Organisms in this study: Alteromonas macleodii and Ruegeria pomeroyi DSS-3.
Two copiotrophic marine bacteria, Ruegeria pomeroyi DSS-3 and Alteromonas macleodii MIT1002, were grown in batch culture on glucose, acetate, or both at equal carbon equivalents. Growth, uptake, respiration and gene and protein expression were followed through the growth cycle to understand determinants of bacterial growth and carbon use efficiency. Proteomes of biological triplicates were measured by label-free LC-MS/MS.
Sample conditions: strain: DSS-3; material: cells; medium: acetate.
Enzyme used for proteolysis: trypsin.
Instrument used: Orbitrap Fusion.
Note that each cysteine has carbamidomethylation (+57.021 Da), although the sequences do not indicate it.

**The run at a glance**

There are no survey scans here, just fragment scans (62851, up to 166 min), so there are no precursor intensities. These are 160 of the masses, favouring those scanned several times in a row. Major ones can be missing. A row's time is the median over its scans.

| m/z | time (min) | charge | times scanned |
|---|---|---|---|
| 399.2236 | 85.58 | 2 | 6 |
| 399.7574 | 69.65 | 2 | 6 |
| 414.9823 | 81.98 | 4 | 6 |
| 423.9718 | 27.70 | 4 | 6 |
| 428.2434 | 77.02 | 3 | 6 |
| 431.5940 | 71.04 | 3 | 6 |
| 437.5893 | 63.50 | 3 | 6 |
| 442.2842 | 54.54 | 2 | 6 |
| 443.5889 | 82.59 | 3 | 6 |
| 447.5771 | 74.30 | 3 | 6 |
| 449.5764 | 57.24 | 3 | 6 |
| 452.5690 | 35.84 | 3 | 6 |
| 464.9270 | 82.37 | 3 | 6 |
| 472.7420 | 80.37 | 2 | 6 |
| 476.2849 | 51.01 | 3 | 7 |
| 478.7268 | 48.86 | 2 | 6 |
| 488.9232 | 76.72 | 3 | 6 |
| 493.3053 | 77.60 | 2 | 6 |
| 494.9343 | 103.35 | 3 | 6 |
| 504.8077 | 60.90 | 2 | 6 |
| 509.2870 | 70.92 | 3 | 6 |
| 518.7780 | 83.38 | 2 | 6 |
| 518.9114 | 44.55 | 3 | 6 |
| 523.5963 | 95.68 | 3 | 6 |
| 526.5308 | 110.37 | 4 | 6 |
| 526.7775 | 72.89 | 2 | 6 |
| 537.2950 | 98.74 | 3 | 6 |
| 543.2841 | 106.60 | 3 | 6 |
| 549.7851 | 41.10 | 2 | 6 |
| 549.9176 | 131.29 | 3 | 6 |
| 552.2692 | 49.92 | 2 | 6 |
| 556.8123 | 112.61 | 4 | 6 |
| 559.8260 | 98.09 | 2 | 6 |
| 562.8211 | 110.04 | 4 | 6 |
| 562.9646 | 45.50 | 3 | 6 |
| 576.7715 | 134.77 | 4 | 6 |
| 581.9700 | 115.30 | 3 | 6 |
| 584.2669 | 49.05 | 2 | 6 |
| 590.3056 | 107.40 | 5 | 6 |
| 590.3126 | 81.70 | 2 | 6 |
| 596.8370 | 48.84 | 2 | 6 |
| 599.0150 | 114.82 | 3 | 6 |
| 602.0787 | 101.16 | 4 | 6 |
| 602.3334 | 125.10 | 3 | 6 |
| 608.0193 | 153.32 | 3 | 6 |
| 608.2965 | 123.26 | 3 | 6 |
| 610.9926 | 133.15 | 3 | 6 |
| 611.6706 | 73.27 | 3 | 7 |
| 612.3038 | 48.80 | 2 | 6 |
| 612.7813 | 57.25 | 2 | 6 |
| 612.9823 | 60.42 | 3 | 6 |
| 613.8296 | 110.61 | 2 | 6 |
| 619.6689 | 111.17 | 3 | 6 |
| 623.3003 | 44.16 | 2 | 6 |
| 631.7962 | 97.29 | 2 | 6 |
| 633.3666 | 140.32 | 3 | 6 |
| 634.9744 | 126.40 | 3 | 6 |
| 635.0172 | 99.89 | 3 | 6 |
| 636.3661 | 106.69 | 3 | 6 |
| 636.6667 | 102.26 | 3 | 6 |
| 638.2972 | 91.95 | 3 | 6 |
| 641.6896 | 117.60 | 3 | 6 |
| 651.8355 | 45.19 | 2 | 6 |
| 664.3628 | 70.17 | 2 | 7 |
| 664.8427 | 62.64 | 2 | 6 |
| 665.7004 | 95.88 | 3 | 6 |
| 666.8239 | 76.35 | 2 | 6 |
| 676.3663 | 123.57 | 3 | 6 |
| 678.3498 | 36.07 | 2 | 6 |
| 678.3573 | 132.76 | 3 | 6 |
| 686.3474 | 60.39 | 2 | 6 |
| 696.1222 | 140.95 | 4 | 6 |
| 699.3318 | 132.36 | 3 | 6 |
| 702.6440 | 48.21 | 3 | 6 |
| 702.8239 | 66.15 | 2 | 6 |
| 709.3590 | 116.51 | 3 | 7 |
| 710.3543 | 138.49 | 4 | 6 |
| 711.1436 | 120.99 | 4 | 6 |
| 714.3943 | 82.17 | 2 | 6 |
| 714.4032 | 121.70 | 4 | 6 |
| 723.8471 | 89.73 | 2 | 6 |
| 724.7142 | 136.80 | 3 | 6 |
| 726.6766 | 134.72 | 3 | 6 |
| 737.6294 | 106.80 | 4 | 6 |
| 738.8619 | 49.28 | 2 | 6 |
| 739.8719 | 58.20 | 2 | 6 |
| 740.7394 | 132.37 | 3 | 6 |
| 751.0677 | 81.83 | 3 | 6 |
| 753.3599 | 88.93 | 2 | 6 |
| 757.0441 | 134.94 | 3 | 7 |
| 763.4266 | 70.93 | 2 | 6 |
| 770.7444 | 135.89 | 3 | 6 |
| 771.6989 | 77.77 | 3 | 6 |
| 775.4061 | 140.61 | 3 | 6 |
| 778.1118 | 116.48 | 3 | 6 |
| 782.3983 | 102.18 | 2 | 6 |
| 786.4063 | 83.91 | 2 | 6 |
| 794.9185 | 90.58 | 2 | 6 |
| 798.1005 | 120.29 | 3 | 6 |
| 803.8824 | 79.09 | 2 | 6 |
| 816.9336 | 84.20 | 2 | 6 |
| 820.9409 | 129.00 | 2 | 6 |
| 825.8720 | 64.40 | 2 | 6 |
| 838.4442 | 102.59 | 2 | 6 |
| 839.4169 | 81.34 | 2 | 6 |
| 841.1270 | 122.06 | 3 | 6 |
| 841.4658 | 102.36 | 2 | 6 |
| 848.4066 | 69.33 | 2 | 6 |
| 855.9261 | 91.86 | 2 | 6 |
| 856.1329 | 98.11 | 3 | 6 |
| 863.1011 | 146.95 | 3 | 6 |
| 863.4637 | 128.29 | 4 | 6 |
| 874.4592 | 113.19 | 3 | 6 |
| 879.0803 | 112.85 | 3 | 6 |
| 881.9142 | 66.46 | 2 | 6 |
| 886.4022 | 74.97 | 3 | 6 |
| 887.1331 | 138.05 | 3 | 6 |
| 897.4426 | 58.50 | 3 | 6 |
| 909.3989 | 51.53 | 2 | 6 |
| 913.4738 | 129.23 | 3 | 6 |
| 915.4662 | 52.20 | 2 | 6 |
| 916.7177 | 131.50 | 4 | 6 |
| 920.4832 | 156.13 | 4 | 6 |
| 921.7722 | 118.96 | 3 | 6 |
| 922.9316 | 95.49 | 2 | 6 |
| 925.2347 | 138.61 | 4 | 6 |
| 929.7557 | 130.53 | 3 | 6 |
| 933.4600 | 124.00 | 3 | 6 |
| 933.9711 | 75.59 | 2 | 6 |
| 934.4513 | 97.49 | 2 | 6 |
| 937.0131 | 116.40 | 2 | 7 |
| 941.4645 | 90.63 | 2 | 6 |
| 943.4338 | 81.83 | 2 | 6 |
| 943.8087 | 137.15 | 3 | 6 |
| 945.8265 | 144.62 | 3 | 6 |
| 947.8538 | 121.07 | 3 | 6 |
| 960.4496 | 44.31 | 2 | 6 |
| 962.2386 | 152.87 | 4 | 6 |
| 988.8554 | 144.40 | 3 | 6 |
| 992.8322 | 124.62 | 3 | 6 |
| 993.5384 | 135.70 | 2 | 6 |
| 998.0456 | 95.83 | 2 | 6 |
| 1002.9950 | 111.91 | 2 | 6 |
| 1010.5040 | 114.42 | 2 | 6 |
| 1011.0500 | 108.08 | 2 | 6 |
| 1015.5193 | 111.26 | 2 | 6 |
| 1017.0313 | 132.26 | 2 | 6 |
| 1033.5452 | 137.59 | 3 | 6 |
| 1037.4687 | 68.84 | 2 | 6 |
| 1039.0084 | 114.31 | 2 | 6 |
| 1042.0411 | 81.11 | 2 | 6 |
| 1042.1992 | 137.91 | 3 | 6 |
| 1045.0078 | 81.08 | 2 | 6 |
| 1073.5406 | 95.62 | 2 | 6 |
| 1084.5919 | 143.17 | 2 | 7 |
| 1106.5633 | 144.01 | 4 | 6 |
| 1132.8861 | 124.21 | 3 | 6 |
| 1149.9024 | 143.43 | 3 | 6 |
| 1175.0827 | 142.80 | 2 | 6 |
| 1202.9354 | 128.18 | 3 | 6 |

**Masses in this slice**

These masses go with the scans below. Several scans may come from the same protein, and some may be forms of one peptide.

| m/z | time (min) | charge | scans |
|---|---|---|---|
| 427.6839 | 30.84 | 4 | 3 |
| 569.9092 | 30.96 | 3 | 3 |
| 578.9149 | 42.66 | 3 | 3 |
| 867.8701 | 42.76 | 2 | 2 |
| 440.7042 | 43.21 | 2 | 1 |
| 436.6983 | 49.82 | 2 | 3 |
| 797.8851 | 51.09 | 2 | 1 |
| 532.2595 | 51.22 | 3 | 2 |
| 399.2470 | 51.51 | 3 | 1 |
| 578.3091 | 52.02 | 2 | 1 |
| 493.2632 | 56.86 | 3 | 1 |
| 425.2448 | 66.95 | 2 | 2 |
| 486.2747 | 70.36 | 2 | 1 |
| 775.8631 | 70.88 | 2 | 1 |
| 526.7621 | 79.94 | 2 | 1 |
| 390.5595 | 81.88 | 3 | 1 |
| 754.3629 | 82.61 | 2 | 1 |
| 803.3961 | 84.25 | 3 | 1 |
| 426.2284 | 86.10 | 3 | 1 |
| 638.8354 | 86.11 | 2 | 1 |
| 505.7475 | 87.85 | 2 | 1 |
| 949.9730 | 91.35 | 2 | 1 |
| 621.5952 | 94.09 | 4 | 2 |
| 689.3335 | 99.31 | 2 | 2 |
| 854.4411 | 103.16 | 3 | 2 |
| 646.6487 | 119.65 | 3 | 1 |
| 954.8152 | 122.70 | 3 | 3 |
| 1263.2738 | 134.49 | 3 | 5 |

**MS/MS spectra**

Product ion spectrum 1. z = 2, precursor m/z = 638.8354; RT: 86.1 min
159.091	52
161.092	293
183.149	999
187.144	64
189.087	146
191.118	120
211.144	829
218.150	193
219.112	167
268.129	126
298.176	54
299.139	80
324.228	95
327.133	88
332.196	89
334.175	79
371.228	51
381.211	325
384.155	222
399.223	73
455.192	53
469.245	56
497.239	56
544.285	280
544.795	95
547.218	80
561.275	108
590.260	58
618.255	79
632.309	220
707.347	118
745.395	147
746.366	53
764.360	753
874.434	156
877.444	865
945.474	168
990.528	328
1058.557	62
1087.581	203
Peptide call: AFLAELAANNSR
Probability correct: 99%
Source protein: TIGR02453 family protein (SPO1259, Q5LU01)
Peak labels: 561.275 y5, 632.309 y6, 745.395 y7, 874.434 y8, 945.474 y9, 1058.557 y10, 219.112 b2, 332.196 b3, 191.118 a2
Another precursor seems to contribute: TSPLIGYYYAK, 2+, precursor 638.33. Ions: 189.087 b2, 218.150 y2, 381.211 y3, 399.223 b4, 764.360 y6, 877.444 y7, 990.528 y8, 1087.581 y9

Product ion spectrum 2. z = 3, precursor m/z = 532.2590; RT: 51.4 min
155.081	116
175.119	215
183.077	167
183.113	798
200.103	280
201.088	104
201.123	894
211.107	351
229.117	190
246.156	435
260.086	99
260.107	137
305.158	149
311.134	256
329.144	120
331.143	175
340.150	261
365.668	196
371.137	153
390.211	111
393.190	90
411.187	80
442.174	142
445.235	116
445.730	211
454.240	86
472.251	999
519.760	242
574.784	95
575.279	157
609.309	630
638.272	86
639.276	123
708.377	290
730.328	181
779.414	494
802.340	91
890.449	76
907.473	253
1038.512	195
Peptide call: EVEAQMQAVHPEAR
Probability correct: 99%
Source protein: Acetylornithine deacetylase (argE-1, Q5LPN6)
Peak labels: 175.119 y1, 246.156 y2, 472.251 y4, 609.309 y5, 305.158 y5^2, 708.377 y6, 779.414 y7, 390.211 y7^2, 907.473 y8, 454.240 y8^2, 1038.512 y9, 519.760 y9^2, 229.117 b2, 890.449 y8-NH3, 445.235 y8-H2O^2, 445.730 y8-NH3^2, 574.784 y10-H2O^2, 575.279 y10-NH3^2, 211.107 b2-H2O, 340.150 b3-H2O, 411.187 b4-H2O, 201.123 a2, 183.077 int(EA-H2O), 200.103 int(AQ), 201.088 int(EA), 260.107 int(QM), 311.134 int(EAQ-H2O), 329.144 int(EAQ), 331.143 int(AQM)

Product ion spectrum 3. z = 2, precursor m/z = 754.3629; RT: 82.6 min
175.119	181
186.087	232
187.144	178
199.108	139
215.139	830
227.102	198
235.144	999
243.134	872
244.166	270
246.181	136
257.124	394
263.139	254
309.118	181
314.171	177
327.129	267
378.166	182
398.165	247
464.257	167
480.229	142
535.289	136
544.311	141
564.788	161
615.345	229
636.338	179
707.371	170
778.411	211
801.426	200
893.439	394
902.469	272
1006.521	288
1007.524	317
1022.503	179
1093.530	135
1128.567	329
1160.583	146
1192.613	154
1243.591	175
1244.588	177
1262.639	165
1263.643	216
Peptide call: QSQAAAQLTEAMMK
Probability correct: 60%
Source protein: L-asparaginase, thermolabile family (SPO3349, Q5LN63), if the peptide is right
Peak labels: 480.229 y4, 1022.503 y9, 1093.530 y10, 327.129 b3-NH3, 398.165 b4-NH3
Another precursor seems to contribute: LEAGQLDAATASMVK, 2+, precursor 752.89. Ions: 243.134 b2, 246.181 y2, 314.171 b3, 464.257 y4, 535.289 y5, 636.338 y6, 707.371 y7, 778.411 y8, 893.439 y9, 1006.521 y10, 1262.639 y13

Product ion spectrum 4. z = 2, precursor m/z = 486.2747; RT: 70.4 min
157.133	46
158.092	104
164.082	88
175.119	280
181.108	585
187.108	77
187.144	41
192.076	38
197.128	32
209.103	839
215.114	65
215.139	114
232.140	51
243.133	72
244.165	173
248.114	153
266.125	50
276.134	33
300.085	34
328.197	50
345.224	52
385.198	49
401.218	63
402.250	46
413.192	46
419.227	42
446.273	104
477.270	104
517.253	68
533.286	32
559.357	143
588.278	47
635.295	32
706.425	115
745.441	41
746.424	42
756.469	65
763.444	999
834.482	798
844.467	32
Peptide call: HAGFLTLGR
Probability correct: 99%
Source protein: L-asparaginase, thermolabile family (SPO3349, Q5LN63)
Peak labels: 175.119 y1, 232.140 y2, 345.224 y3, 446.273 y4, 559.357 y5, 706.425 y6, 763.444 y7, 834.482 y8, 209.103 b2, 266.125 b3, 413.192 b4, 158.092 y1-NH3, 215.114 y2-NH3, 328.197 y3-NH3, 745.441 y7-H2O, 746.424 y7-NH3, 248.114 b3-H2O, 181.108 a2, 385.198 a4, 477.270 parent-H2O^2, 187.144 int(LT-CO), 197.128 int(LT-H2O), 215.139 int(LT), 276.134 int(AGF), 419.227 int(GFLT)

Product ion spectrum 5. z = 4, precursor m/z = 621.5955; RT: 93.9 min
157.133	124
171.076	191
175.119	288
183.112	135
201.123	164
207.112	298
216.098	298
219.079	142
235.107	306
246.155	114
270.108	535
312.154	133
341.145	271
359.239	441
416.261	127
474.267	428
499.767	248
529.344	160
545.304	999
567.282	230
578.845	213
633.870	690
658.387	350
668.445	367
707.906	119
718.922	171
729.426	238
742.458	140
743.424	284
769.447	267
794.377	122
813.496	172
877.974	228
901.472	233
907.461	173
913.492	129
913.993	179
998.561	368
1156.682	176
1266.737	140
Peptide call: LSEPELKRPAPPVAPGDALADLAR
Probability correct: 90%
Source protein: TIGR02453 family protein (SPO1259, Q5LU01)
Peak labels: 175.119 y1, 246.155 y2, 359.239 y3, 474.267 y4, 545.304 y5, 658.387 y6, 729.426 y7, 901.472 y9, 499.767 y10^2, 201.123 b2, 707.906 b13^2, 743.424 b14^2, 877.974 b17^2, 913.492 b18^2, 183.112 b2-H2O, 312.154 b3-H2O, 270.108 int(PGD), 341.145 int(APGD), 913.993 b18^2 M+1

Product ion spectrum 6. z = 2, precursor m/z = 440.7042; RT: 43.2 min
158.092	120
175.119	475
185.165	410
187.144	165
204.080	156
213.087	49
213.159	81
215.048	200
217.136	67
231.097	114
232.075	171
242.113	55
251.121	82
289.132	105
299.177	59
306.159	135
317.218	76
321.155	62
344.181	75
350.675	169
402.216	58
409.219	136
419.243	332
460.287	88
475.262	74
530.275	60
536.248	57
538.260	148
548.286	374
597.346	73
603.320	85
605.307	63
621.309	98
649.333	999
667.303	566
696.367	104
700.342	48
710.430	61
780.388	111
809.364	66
Peptide call: ACTELMR
Probability correct: 99%
Source protein: L-asparaginase, thermolabile family (SPO3349, Q5LN63)
Peak labels: 175.119 y1, 306.159 y2, 419.243 y3, 548.286 y4, 649.333 y5, 809.364 y6, 232.075 b2, 158.092 y1-NH3, 289.132 y2-NH3, 402.216 y3-NH3, 530.275 y4-H2O, 204.080 a2, 213.087 int(TE-H2O), 231.097 int(TE), 344.181 int(TEL)

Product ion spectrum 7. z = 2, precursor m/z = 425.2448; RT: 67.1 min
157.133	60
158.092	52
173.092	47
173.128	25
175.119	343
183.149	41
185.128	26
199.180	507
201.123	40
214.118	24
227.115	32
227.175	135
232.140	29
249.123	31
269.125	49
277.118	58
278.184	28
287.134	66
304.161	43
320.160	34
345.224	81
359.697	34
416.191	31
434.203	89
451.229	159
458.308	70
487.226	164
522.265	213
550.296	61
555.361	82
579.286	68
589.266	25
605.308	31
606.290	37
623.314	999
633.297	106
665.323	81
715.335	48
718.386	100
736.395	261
Peptide call: ILTAFER
Probability correct: 99%
Source protein: TIGR02453 family protein (SPO1259, Q5LU01)
Peak labels: 175.119 y1, 304.161 y2, 451.229 y3, 522.265 y4, 623.314 y5, 736.395 y6, 227.175 b2, 158.092 y1-NH3, 287.134 y2-NH3, 434.203 y3-NH3, 605.308 y5-H2O, 606.290 y5-NH3, 718.386 y6-H2O, 359.697 y6-H2O^2, 199.180 a2, 173.092 int(TA), 249.123 int(FE-CO), 277.118 int(FE), 320.160 int(TAF)

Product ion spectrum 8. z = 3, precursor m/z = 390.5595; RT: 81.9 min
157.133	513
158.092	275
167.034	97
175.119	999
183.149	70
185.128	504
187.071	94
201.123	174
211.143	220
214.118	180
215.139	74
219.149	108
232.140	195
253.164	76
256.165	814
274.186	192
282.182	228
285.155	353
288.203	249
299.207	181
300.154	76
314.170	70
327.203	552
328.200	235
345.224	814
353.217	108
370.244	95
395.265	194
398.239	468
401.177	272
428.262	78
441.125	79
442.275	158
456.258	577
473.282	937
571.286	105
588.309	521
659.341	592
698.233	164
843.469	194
Peptide call: AALAALADQGLR
Probability correct: 99%
Source protein: TIGR02453 family protein (SPO1259, Q5LU01)
Peak labels: 175.119 y1, 288.203 y2, 345.224 y3, 473.282 y4, 588.309 y5, 659.341 y6, 843.469 y8, 256.165 b3, 327.203 b4, 398.239 b5, 158.092 y1-NH3, 328.200 y3-NH3, 456.258 y4-NH3, 571.286 y5-NH3, 299.207 a4, 370.244 a5, 157.133 int(AL-CO), 185.128 int(AL), 187.071 int(AD), 300.154 int(LAD)

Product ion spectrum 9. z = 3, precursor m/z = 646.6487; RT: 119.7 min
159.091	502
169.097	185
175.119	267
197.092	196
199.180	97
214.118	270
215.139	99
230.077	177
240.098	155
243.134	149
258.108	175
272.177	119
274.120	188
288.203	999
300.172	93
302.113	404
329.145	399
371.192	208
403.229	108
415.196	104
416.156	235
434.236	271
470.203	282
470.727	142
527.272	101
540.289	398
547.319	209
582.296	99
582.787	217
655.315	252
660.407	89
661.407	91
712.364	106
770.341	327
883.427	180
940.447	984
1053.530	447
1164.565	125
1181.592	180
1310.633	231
Peptide call: VNDWLEQLGLDDHDLR
Probability correct: 99%
Source protein: L-asparaginase, thermolabile family (SPO3349, Q5LN63)
Peak labels: 175.119 y1, 288.203 y2, 403.229 y3, 540.289 y4, 655.315 y5, 770.341 y6, 883.427 y7, 940.447 y8, 470.727 y8^2, 1053.530 y9, 527.272 y9^2, 1181.592 y10, 1310.633 y11, 712.364 y12^2, 214.118 b2, 329.145 b3, 1164.565 y10-NH3, 582.296 y10-H2O^2, 582.787 y10-NH3^2, 197.092 b2-NH3, 215.139 int(LE-CO), 230.077 int(ND), 240.098 int(EQ-H2O), 243.134 int(LE), 258.108 int(EQ), 272.177 int(WL-CO), 274.120 int(DW-CO), 300.172 int(WL), 302.113 int(DW), 371.192 int(LEQ), 415.196 int(DWL), 416.156 int(NDW), 159.091 W immonium

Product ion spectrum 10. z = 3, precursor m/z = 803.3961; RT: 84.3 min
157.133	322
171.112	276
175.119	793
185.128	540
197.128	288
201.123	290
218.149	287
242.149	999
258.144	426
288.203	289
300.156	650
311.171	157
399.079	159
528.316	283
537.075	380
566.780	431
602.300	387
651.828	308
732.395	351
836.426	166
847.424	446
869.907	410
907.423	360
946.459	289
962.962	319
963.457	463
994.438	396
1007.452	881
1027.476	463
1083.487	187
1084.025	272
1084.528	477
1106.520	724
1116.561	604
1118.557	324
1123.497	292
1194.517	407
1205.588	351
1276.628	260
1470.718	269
Peptide call: GALLESVHMGHAVVCDSSGQVVR
Probability correct: 99%
Source protein: L-asparaginase, thermolabile family (SPO3349, Q5LN63)
Peak labels: 175.119 y1, 732.395 y7, 847.424 y8, 1007.452 y9, 1106.520 y10, 1205.588 y11, 1276.628 y12, 1470.718 y14, 869.907 y16^2, 962.962 y18^2, 1027.476 y19^2, 1084.025 y20^2, 242.149 b3, 566.780 b11^2, 602.300 b12^2, 651.828 b13^2, 157.133 int(AL-CO), 171.112 int(AV), 185.128 int(AL), 963.457 y18^2 M+1, 1084.528 y20^2 M+1

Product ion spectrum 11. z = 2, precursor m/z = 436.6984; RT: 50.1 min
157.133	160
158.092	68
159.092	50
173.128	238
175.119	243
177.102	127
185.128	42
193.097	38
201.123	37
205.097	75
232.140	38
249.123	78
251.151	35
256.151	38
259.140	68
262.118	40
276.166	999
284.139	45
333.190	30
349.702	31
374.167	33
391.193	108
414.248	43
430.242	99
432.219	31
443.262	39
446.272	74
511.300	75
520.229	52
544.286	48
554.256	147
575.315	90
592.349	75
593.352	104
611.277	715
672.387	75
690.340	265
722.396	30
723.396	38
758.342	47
Peptide call: GGFGYDTR
Probability correct: 99%
Source protein: Acetylornithine deacetylase (argE-1, Q5LPN6)
Peak labels: 175.119 y1, 276.166 y2, 391.193 y3, 554.256 y4, 611.277 y5, 758.342 y6, 262.118 b3, 158.092 y1-NH3, 259.140 y2-NH3, 374.167 y3-NH3, 177.102 int(GF-CO), 205.097 int(GF)

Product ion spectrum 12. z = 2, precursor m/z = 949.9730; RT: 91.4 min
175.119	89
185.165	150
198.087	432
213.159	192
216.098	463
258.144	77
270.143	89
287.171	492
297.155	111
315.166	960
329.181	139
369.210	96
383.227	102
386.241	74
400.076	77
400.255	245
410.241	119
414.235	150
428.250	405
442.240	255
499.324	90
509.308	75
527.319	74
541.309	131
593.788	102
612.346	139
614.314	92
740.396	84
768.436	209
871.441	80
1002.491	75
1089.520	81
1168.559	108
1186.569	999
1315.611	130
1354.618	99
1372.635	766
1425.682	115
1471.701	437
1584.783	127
Peptide call: GSAVIVGEPSMMQAVTGHK
Probability correct: 99%
Source protein: Acetylornithine deacetylase (argE-1, Q5LPN6)
Peak labels: 442.240 y4, 541.309 y5, 612.346 y6, 871.441 y8, 1002.491 y9, 1089.520 y10, 1186.569 y11, 593.788 y11^2, 1315.611 y12, 1372.635 y13, 1471.701 y14, 1584.783 y15, 216.098 b3, 315.166 b4, 428.250 b5, 527.319 b6, 1168.559 y11-H2O, 1354.618 y13-H2O, 198.087 b3-H2O, 297.155 b4-H2O, 410.241 b5-H2O, 509.308 b6-H2O, 287.171 a4, 400.255 a5, 499.324 a6, 185.165 int(VI-CO), 213.159 int(VI), 258.144 int(SAV), 329.181 int(AVTG)

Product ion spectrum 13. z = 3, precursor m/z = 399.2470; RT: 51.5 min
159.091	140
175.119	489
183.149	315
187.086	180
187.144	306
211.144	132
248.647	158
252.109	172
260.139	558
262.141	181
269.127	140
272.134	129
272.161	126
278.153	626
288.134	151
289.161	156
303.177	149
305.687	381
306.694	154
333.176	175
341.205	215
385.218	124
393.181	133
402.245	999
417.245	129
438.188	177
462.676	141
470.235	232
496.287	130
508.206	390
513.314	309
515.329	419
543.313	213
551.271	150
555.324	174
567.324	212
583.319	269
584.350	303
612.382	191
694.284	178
Peptide call: KRLDAPILNR
Probability correct: 99%
Source protein: L-asparaginase, thermolabile family (SPO3349, Q5LN63)
Peak labels: 175.119 y1, 289.161 y2, 402.245 y3, 515.329 y4, 612.382 y5, 306.694 y5^2, 513.314 b4, 584.350 b5, 341.205 b6^2, 272.134 y2-NH3, 385.218 y3-NH3, 496.287 b4-NH3, 248.647 b4-NH3^2, 567.324 b5-NH3, 183.149 int(PI-CO), 211.144 int(PI)

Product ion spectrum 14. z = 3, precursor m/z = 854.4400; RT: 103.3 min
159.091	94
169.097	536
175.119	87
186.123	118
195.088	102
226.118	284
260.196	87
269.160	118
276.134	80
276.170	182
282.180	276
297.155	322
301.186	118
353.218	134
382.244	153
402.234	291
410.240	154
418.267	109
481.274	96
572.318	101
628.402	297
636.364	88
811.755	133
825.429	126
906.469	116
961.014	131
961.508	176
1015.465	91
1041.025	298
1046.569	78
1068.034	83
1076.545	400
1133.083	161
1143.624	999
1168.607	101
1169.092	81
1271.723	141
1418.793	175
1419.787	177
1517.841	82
Peptide call: GAPALACGNTMVFKPSETTPLSALK
Probability correct: 99%
Source protein: Betaine-aldehyde dehydrogenase (betB, Q5LWM7)
Peak labels: 260.196 y2, 418.267 y4, 628.402 y6, 1046.569 y10, 1143.624 y11, 572.318 y11^2, 1271.723 y12, 636.364 y12^2, 1418.793 y13, 1517.841 y14, 961.014 y18^2, 1041.025 y19^2, 1076.545 y20^2, 1133.083 y21^2, 1168.607 y22^2, 811.755 y23^3, 226.118 b3, 297.155 b4, 410.240 b5, 481.274 b6, 1068.034 y20-NH3^2, 269.160 a4, 382.244 a5, 169.097 int(AP), 276.170 int(FK), 282.180 int(PAL), 353.218 int(APAL), 961.508 y18^2 M+1, 1419.787 y13 M+1

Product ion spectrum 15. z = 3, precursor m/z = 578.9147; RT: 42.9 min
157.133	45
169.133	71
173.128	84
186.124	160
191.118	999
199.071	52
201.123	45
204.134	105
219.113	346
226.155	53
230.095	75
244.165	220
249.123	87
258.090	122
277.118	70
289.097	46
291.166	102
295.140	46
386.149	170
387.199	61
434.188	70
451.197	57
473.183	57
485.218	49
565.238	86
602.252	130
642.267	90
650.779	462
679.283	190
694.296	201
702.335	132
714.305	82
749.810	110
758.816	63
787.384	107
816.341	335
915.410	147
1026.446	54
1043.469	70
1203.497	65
Peptide call: AFESPCQVHNNCSGK
Probability correct: 99%
Source protein: L-asparaginase, thermolabile family (SPO3349, Q5LN63)
Peak labels: 204.134 y2, 291.166 y3, 451.197 y4, 565.238 y5, 679.283 y6, 816.341 y7, 915.410 y8, 1043.469 y9, 1203.497 y10, 602.252 y10^2, 650.779 y11^2, 694.296 y12^2, 758.816 y13^2, 219.113 b2, 186.124 y2-H2O, 1026.446 y9-NH3, 642.267 y11-NH3^2, 749.810 y13-H2O^2, 191.118 a2, 230.095 int(PC-CO), 249.123 int(FE-CO), 258.090 int(PC), 277.118 int(FE), 289.097 int(CQ), 386.149 int(PCQ), 473.183 int(SPCQ), 485.218 int(PCQV)

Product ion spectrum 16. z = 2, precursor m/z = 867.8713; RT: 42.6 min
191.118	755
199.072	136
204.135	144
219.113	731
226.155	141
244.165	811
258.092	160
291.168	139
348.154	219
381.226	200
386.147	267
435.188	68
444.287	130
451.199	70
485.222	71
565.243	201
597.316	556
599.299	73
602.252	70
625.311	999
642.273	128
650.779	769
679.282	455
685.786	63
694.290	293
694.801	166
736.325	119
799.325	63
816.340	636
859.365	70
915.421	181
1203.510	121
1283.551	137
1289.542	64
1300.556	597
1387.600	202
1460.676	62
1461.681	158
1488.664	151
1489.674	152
The same neutral mass as scan 15, at another charge and at about the same time. The peaks in common include that scan's y5, y6, y7, y8, y10, y10^2, y11^2 and y12^2.
Peptide call: AFESPCQVHNNCSGK
Probability correct: 99%
Source protein: L-asparaginase, thermolabile family (SPO3349, Q5LN63)
Peak labels: 204.135 y2, 291.168 y3, 451.199 y4, 565.243 y5, 679.282 y6, 816.340 y7, 915.421 y8, 1203.510 y10, 602.252 y10^2, 1300.556 y11, 650.779 y11^2, 1387.600 y12, 694.290 y12^2, 219.113 b2, 348.154 b3, 435.188 b4, 799.325 y7-NH3, 1283.551 y11-NH3, 642.273 y11-NH3^2, 685.786 y12-NH3^2, 191.118 a2, 859.365 parent-NH3^2, 258.092 int(PC), 386.147 int(PCQ), 485.222 int(PCQV), 736.325 int(PCQVHN)

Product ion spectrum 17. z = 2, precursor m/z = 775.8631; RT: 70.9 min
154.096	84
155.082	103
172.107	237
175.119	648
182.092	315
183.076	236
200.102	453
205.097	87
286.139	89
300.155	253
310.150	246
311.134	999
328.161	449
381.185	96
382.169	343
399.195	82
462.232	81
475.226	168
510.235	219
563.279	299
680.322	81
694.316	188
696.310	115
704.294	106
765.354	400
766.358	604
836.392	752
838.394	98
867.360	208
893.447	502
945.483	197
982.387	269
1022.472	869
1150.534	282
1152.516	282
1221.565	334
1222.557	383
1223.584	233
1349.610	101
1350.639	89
Peptide call: QAQAQWAAMTGTER via the M+2 peak
Probability correct: 99%
Source protein: Betaine-aldehyde dehydrogenase (betB, Q5LWM7)
Peak labels: 175.119 y1, 462.232 y4, 563.279 y5, 694.316 y6, 765.354 y7, 836.392 y8, 1022.472 y9, 1150.534 y10, 1221.565 y11, 1349.610 y12, 200.102 b2, 328.161 b3, 399.195 b4, 182.092 b2-H2O, 183.076 b2-NH3, 310.150 b3-H2O, 311.134 b3-NH3, 381.185 b4-H2O, 382.169 b4-NH3, 510.235 b5-NH3, 696.310 b6-NH3, 838.394 b8-NH3, 172.107 a2, 766.358 parent-NH3^2

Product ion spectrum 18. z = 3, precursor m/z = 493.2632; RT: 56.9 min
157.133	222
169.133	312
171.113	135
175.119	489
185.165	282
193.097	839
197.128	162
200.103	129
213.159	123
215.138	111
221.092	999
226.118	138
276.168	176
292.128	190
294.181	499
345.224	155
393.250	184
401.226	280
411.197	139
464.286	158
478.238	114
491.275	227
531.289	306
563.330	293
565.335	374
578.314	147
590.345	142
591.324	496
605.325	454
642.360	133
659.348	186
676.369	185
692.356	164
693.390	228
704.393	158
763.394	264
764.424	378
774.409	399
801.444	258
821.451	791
Peptide call: YRASLPQQGEGLR via the M+3 peak
Probability correct: 90%
Other candidates: YRASLPQ[Deamidated]QGEGLR via the M+2 peak (confidence 10%)
Source protein: TIGR02453 family protein (SPO1259, Q5LU01)
Peak labels, taking the likeliest candidate: 175.119 y1, 345.224 y3, 531.289 y5, 659.348 y6, 578.314 y11^2, 478.238 b4, 591.324 b5, 563.330 a5

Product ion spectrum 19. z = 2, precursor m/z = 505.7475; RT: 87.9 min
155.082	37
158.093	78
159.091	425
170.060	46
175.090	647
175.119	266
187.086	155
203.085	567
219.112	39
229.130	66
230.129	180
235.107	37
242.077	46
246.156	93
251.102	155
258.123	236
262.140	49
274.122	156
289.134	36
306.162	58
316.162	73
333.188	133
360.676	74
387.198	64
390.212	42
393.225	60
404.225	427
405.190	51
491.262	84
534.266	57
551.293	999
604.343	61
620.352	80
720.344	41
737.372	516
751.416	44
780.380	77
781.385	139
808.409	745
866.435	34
Peptide call: AMAWFASAR
Probability correct: 99%
Source protein: L-asparaginase, thermolabile family (SPO3349, Q5LN63)
Peak labels: 175.119 y1, 246.156 y2, 333.188 y3, 404.225 y4, 551.293 y5, 737.372 y6, 808.409 y7, 203.085 b2, 274.122 b3, 158.093 y1-NH3, 229.130 y2-NH3, 316.162 y3-NH3, 387.198 y4-NH3, 534.266 y5-NH3, 720.344 y6-NH3, 360.676 y6-NH3^2, 175.090 a2, 219.112 int(FA), 230.129 int(AW-CO), 258.123 int(AW), 405.190 int(AWF), 159.091 W immonium

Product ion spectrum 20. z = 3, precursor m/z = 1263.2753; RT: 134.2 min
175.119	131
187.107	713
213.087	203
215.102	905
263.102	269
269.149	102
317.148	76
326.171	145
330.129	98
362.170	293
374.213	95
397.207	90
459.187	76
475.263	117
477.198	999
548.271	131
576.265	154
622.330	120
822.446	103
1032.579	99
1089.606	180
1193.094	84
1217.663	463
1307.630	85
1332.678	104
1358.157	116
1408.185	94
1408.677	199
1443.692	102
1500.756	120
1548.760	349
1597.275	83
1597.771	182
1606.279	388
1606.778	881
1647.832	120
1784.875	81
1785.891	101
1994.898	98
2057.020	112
Peptide call: no confident match

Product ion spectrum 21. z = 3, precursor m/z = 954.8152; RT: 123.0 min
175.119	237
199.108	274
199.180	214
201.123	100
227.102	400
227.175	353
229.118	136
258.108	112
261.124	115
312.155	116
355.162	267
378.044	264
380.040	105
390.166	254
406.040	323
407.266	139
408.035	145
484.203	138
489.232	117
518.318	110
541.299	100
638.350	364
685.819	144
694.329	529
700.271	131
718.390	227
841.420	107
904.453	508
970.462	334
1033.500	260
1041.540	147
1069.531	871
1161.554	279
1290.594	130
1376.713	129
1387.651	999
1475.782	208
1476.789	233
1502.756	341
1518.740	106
Peptide call: IDLSEQFHVPPLVPEQEGEAEMLVR
Probability correct: 99%
Source protein: Acetylornithine deacetylase (argE-1, Q5LPN6)
Peak labels: 175.119 y1, 718.390 y6, 904.453 y8, 1033.500 y9, 1161.554 y10, 1290.594 y11, 1387.651 y12, 694.329 y12^2, 229.118 b2, 970.462 b8, 1069.531 b9, 1376.713 b12, 1475.782 b13, 685.819 y12-NH3^2, 201.123 a2, 1041.540 a9, 199.108 int(PE-CO), 227.102 int(PE), 258.108 int(EQ), 355.162 int(PEQ), 407.266 int(VPPL), 484.203 int(PEQE), 1476.789 b13 M+1

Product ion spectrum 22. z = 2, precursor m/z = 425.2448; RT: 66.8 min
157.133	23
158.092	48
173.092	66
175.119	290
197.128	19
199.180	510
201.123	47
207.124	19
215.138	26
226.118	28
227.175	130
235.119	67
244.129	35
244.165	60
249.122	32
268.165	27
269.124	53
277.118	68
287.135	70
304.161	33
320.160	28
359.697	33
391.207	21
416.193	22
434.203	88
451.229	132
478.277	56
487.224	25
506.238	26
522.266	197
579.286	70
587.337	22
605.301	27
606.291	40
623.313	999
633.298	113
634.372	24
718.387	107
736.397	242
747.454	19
Same precursor as scan 7 and at about the same time. The peaks in common include scan 7's b2, y1, y2, y3, y4, y5 and y6.
Peptide call: ILTAFER
Probability correct: 99%
Source protein: TIGR02453 family protein (SPO1259, Q5LU01)
Peak labels: 175.119 y1, 304.161 y2, 451.229 y3, 522.266 y4, 623.313 y5, 736.397 y6, 227.175 b2, 158.092 y1-NH3, 287.135 y2-NH3, 434.203 y3-NH3, 605.301 y5-H2O, 606.291 y5-NH3, 718.387 y6-H2O, 359.697 y6-H2O^2, 199.180 a2, 173.092 int(TA), 197.128 int(LT-H2O), 215.138 int(LT), 249.122 int(FE-CO), 277.118 int(FE), 320.160 int(TAF)

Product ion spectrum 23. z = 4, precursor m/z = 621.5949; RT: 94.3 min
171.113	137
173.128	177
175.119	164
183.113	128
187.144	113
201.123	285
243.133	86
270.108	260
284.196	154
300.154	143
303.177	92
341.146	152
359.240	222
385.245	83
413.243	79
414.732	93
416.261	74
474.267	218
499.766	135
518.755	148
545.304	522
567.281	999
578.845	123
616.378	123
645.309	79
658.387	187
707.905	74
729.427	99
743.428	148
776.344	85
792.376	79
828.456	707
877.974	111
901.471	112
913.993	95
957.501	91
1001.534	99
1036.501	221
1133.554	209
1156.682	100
Same precursor as scan 5 and at about the same time. Recurring here: that scan's y1, y3, y4, y5, y6, y7, y9 and y10^2.
Peptide call: LSEPELKRPAPPVAPGDALADLAR
Probability correct: 90%
Source protein: TIGR02453 family protein (SPO1259, Q5LU01)
Peak labels: 175.119 y1, 359.240 y3, 474.267 y4, 545.304 y5, 658.387 y6, 729.427 y7, 901.471 y9, 499.766 y10^2, 201.123 b2, 707.905 b13^2, 743.428 b14^2, 877.974 b17^2, 183.113 b2-H2O, 173.128 a2, 270.108 int(PGD), 300.154 int(DAL), 341.146 int(APGD)
Another precursor seems to contribute: LGLEPDSLIGAR, 2+, precursor 620.85. Ions: 171.113 b2, 284.196 b3, 303.177 y3, 416.261 y4, 616.378 y6, 828.456 y8, 957.501 y9

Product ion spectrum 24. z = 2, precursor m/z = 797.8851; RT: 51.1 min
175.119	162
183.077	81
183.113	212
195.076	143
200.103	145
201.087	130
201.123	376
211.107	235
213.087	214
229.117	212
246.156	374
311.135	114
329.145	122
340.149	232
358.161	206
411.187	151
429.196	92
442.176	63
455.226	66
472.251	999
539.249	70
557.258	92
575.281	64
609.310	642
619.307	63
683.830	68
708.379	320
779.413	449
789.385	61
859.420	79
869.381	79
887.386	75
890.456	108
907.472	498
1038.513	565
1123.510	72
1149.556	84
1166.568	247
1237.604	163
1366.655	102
The same neutral mass as scan 2, at another charge and at about the same time. The peaks in common include scan 2's y1, y2, y4, y5, y6, y7, y8 and y9.
Peptide call: EVEAQMQAVHPEAR
Probability correct: 99%
Source protein: Acetylornithine deacetylase (argE-1, Q5LPN6)
Peak labels: 175.119 y1, 246.156 y2, 472.251 y4, 609.310 y5, 708.379 y6, 779.413 y7, 907.472 y8, 1038.513 y9, 1166.568 y10, 1237.604 y11, 619.307 y11^2, 1366.655 y12, 683.830 y12^2, 229.117 b2, 358.161 b3, 429.196 b4, 557.258 b5, 887.386 b8, 1123.510 b10, 455.226 y4-NH3, 890.456 y8-NH3, 1149.556 y10-NH3, 575.281 y10-NH3^2, 211.107 b2-H2O, 340.149 b3-H2O, 411.187 b4-H2O, 539.249 b5-H2O, 869.381 b8-H2O, 201.123 a2, 183.077 int(EA-H2O), 200.103 int(AQ), 201.087 int(EA), 311.135 int(EAQ-H2O), 329.145 int(EAQ)

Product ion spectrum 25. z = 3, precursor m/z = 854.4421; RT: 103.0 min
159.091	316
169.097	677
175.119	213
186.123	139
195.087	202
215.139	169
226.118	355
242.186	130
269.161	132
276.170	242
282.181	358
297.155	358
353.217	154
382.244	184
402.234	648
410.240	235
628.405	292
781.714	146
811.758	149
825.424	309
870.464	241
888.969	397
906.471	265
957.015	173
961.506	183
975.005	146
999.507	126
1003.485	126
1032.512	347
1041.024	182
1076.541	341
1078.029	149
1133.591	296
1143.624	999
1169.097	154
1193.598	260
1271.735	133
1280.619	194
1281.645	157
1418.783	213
The same precursor as scan 14 and at about the same time. Recurring here: scan 14's b4, b5, y6, y11, y13, y19^2, y20^2 and y23^3.
Peptide call: GAPALACGNTMVFKPSETTPLSALK
Probability correct: 90%
Source protein: Betaine-aldehyde dehydrogenase (betB, Q5LWM7)
Peak labels: 628.405 y6, 1143.624 y11, 1418.783 y13, 1041.024 y19^2, 1076.541 y20^2, 811.758 y23^3, 226.118 b3, 297.155 b4, 410.240 b5, 242.186 y2-H2O, 1032.512 y19-NH3^2, 269.161 a4, 382.244 a5, 282.181 int(PAL), 353.217 int(APAL)

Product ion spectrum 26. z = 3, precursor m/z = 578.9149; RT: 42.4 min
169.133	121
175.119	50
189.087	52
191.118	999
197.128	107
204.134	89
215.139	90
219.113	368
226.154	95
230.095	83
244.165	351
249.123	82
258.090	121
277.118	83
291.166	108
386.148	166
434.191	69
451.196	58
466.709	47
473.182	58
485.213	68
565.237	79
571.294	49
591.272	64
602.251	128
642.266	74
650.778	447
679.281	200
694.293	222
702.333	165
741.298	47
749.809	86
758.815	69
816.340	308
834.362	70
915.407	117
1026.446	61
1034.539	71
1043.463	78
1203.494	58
The same precursor as scan 15. Recurring here: scan 15's y7, y8, y9, y10, y10^2, y11^2, y12^2 and y13^2.
Peptide call: AFESPCQVHNNCSGK
Probability correct: 99%
Source protein: L-asparaginase, thermolabile family (SPO3349, Q5LN63)
Peak labels: 204.134 y2, 291.166 y3, 451.196 y4, 565.237 y5, 679.281 y6, 816.340 y7, 915.407 y8, 1043.463 y9, 1203.494 y10, 602.251 y10^2, 650.778 y11^2, 694.293 y12^2, 758.815 y13^2, 219.113 b2, 1026.446 y9-NH3, 642.266 y11-NH3^2, 749.809 y13-H2O^2, 191.118 a2, 230.095 int(PC-CO), 249.123 int(FE-CO), 258.090 int(PC), 277.118 int(FE), 386.148 int(PCQ), 473.182 int(SPCQ), 485.213 int(PCQV)

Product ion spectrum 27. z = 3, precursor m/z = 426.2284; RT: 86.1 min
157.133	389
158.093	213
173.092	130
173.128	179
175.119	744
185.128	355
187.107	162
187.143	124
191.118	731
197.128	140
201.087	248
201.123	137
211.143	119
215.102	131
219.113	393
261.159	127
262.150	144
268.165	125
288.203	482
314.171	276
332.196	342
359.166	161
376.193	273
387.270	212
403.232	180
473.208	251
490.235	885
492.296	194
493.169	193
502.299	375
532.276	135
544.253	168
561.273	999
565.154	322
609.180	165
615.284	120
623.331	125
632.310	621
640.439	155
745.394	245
Same neutral mass as scan 1, at another charge and at about the same time. Shared peaks include that scan's b2, b3, y5, y6 and y7.
Peptide call: AFLAELAANNSR
Probability correct: 90%
Source protein: TIGR02453 family protein (SPO1259, Q5LU01)
Peak labels: 175.119 y1, 262.150 y2, 376.193 y3, 490.235 y4, 561.273 y5, 632.310 y6, 745.394 y7, 219.113 b2, 332.196 b3, 403.232 b4, 532.276 b5, 158.093 y1-NH3, 359.166 y3-NH3, 473.208 y4-NH3, 615.284 y6-NH3, 191.118 a2, 157.133 int(LA-CO), 173.092 int(AE-CO), 185.128 int(LA), 201.087 int(AE), 261.159 int(FL), 314.171 int(LAE)

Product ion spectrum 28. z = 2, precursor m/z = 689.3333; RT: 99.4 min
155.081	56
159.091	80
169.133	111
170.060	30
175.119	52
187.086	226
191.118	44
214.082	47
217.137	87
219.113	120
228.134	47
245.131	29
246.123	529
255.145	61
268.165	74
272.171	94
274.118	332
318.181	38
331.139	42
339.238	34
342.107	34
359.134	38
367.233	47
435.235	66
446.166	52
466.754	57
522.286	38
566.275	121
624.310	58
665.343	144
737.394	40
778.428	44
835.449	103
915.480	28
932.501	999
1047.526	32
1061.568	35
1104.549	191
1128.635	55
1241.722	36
Peptide call: SWGDPGLVMYPR
Probability correct: 99%
Source protein: L-asparaginase, thermolabile family (SPO3349, Q5LN63)
Peak labels: 175.119 y1, 272.171 y2, 435.235 y3, 566.275 y4, 665.343 y5, 778.428 y6, 835.449 y7, 932.501 y8, 466.754 y8^2, 1047.526 y9, 1104.549 y10, 274.118 b2, 331.139 b3, 446.166 b4, 255.145 y2-NH3, 915.480 y8-NH3, 246.123 a2, 155.081 int(PG), 268.165 int(PGL), 359.134 int(WGD), 367.233 int(PGLV), 159.091 W immonium
Another precursor seems to contribute: FAVQPVLGSAFSR, 2+, precursor 689.88. Ions: 219.113 b2, 318.181 b3, 624.310 y6, 737.394 y7, 1061.568 y10

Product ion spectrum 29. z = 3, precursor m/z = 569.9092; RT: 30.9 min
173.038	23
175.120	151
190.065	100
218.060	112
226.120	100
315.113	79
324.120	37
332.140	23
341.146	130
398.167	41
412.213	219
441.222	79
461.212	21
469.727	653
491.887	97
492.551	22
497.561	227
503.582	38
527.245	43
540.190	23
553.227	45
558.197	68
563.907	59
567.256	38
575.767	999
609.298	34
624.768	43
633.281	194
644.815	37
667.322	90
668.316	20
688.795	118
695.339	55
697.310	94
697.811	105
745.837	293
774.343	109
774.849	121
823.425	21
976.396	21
Peptide call: CGPQDPDDRPEHER
Probability correct: 99%
Source protein: L-asparaginase, thermolabile family (SPO3349, Q5LN63)
Peak labels: 175.120 y1, 441.222 y3, 667.322 y5, 823.425 y6, 412.213 y6^2, 469.727 y7^2, 527.245 y8^2, 575.767 y9^2, 633.281 y10^2, 697.310 y11^2, 745.837 y12^2, 497.561 y12^3, 774.343 y13^2, 218.060 b2, 315.113 b3, 558.197 b5, 461.212 y7-NH3^2, 567.256 y9-NH3^2, 624.768 y10-NH3^2, 688.795 y11-NH3^2, 540.190 b5-H2O, 190.065 a2, 563.907 parent-H2O^3, 226.120 int(PQ), 341.146 int(PQD), 398.167 int(GPQD), 553.227 int(PQDPD), 697.811 y11^2 M+1, 774.849 y13^2 M+1

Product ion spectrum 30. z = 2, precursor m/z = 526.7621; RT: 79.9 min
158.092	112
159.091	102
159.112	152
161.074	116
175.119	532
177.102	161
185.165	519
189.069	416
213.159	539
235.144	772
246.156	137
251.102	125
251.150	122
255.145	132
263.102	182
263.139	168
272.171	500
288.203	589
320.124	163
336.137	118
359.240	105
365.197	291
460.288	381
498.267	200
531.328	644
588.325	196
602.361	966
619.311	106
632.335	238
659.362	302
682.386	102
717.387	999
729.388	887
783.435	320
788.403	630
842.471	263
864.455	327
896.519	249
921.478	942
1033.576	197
Peptide call: MGFDAATLAR
Probability correct: 99%
Source protein: TIGR02453 family protein (SPO1259, Q5LU01)
Peak labels: 175.119 y1, 246.156 y2, 359.240 y3, 460.288 y4, 531.328 y5, 602.361 y6, 717.387 y7, 864.455 y8, 921.478 y9, 189.069 b2, 336.137 b3, 158.092 y1-NH3, 161.074 a2, 263.102 int(FD), 320.124 int(GFD)
Another precursor seems to contribute: VSSAVVHLTALPEPR, 3+, precursor 525.97. Ions: 272.171 y2, 498.267 y4, 682.386 y6, 783.435 y7, 896.519 y8, 1033.576 y9

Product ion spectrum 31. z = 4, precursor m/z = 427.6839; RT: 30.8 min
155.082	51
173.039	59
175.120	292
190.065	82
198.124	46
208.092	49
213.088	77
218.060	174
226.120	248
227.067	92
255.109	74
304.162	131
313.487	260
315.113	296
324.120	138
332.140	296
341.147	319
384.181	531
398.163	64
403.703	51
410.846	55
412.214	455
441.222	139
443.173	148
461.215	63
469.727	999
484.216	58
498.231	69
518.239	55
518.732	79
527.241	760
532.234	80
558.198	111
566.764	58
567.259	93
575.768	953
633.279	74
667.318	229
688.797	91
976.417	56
Same neutral mass as scan 29, in a different charge state and at about the same time. The peaks in common include scan 29's y1, y3, y5, y6^2, y7^2, y8^2, y9^2 and y10^2.
Peptide call: CGPQDPDDRPEHER
Probability correct: 99%
Source protein: L-asparaginase, thermolabile family (SPO3349, Q5LN63)
Peak labels: 175.120 y1, 304.162 y2, 441.222 y3, 667.318 y5, 412.214 y6^2, 469.727 y7^2, 313.487 y7^3, 527.241 y8^2, 575.768 y9^2, 384.181 y9^3, 633.279 y10^2, 218.060 b2, 315.113 b3, 443.173 b4, 558.198 b5, 403.703 y6-NH3^2, 461.215 y7-NH3^2, 518.239 y8-H2O^2, 518.732 y8-NH3^2, 566.764 y9-H2O^2, 567.259 y9-NH3^2, 688.797 y11-NH3^2, 190.065 a2, 155.082 int(GP), 198.124 int(PQ-CO), 213.088 int(DP), 226.120 int(PQ), 341.147 int(PQD), 484.216 int(PDDR), 498.231 int(DRPE)

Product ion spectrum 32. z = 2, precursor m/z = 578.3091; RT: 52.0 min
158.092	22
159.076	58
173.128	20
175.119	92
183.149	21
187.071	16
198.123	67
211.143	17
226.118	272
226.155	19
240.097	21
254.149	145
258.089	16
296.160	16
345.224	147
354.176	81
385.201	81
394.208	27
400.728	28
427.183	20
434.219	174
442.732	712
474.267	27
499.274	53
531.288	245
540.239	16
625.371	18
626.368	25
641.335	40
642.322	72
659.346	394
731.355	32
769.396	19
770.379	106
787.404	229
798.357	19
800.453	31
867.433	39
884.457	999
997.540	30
Peptide call: ASLPQQGEGLR
Probability correct: 99%
Source protein: TIGR02453 family protein (SPO1259, Q5LU01)
Peak labels: 175.119 y1, 345.224 y3, 474.267 y4, 531.288 y5, 659.346 y6, 787.404 y7, 394.208 y7^2, 884.457 y8, 442.732 y8^2, 997.540 y9, 499.274 y9^2, 159.076 b2, 158.092 y1-NH3, 641.335 y6-H2O, 642.322 y6-NH3, 769.396 y7-H2O, 770.379 y7-NH3, 385.201 y7-H2O^2, 867.433 y8-NH3, 434.219 y8-NH3^2, 254.149 b3-H2O, 183.149 int(LP-CO), 187.071 int(GE), 198.123 int(PQ-CO), 211.143 int(LP), 226.118 int(PQ), 354.176 int(PQQ), 540.239 int(PQQGE)

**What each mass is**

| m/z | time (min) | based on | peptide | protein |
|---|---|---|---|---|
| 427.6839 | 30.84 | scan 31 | CGPQDPDDRPEHER | L-asparaginase, thermolabile family (Q5LN63) |
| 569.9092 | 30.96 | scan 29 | CGPQDPDDRPEHER | L-asparaginase, thermolabile family (Q5LN63) |
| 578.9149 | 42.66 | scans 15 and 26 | AFESPCQVHNNCSGK | L-asparaginase, thermolabile family (Q5LN63) |
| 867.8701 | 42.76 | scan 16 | AFESPCQVHNNCSGK | L-asparaginase, thermolabile family (Q5LN63) |
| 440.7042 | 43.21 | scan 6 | ACTELMR | L-asparaginase, thermolabile family (Q5LN63) |
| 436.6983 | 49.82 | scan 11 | GGFGYDTR | argE-1 |
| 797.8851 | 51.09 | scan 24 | EVEAQMQAVHPEAR | argE-1 |
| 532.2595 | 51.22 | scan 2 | EVEAQMQAVHPEAR | argE-1 |
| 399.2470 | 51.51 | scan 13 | KRLDAPILNR | L-asparaginase, thermolabile family (Q5LN63) |
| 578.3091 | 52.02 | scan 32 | ASLPQQGEGLR | TIGR02453 family protein (Q5LU01) |
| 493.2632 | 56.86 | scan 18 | YRASLPQQGEGLR via the M+3 peak | TIGR02453 family protein (Q5LU01) |
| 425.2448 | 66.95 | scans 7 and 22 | ILTAFER | TIGR02453 family protein (Q5LU01) |
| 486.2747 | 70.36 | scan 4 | HAGFLTLGR | L-asparaginase, thermolabile family (Q5LN63) |
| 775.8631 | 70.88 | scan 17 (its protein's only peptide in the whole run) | QAQAQWAAMTGTER via the M+2 peak | betB (rests on one peptide) |
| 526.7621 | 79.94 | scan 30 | MGFDAATLAR | TIGR02453 family protein (Q5LU01) |
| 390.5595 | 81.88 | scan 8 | AALAALADQGLR | TIGR02453 family protein (Q5LU01) |
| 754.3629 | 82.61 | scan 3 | QSQAAAQLTEAMMK (uncertain) | L-asparaginase, thermolabile family (Q5LN63), if the peptide is right |
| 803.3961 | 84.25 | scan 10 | GALLESVHMGHAVVCDSSGQVVR | L-asparaginase, thermolabile family (Q5LN63) |
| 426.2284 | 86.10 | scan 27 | AFLAELAANNSR | TIGR02453 family protein (Q5LU01) |
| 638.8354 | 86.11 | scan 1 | AFLAELAANNSR | TIGR02453 family protein (Q5LU01) |
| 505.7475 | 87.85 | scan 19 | AMAWFASAR | L-asparaginase, thermolabile family (Q5LN63) |
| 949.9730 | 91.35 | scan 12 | GSAVIVGEPSMMQAVTGHK | argE-1 |
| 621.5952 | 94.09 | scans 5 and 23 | LSEPELKRPAPPVAPGDALADLAR | TIGR02453 family protein (Q5LU01) |
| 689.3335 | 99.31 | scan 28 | SWGDPGLVMYPR | L-asparaginase, thermolabile family (Q5LN63) |
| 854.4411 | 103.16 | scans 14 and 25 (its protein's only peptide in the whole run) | GAPALACGNTMVFKPSETTPLSALK | betB (rests on one peptide) |
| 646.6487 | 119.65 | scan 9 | VNDWLEQLGLDDHDLR | L-asparaginase, thermolabile family (Q5LN63) |
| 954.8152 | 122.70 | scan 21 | IDLSEQFHVPPLVPEQEGEAEMLVR | argE-1 |
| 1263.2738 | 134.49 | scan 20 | unknown | - |

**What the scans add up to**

- Scans 1, 5, 7, 8, 18, 22, 23, 27, 30 and 32: 7 peptides of TIGR02453 family protein (SPO1259, Q5LU01). These scans cover residues 14-25, 110-168 and 189-195 of its 211 residues.
- Scans 2, 11, 12, 21 and 24: 4 peptides of Acetylornithine deacetylase (argE-1, Q5LPN6). These scans cover residues 159-185 and 284-322 of its 388 residues.
- Scans 4, 6, 9, 10, 13, 15, 16, 19, 26, 28, 29 and 31: 9 peptides of L-asparaginase, thermolabile family (SPO3349, Q5LN63). These scans cover residues 13-47, 91-120, 124-147, 201-209, 239-245 and 307-316 of its 332 residues. Scan 3 may belong here too.
- Scans 14, 17 and 25: 2 peptides of Betaine-aldehyde dehydrogenase (betB, Q5LWM7). These scans cover residues 55-68 and 163-187 of its 484 residues.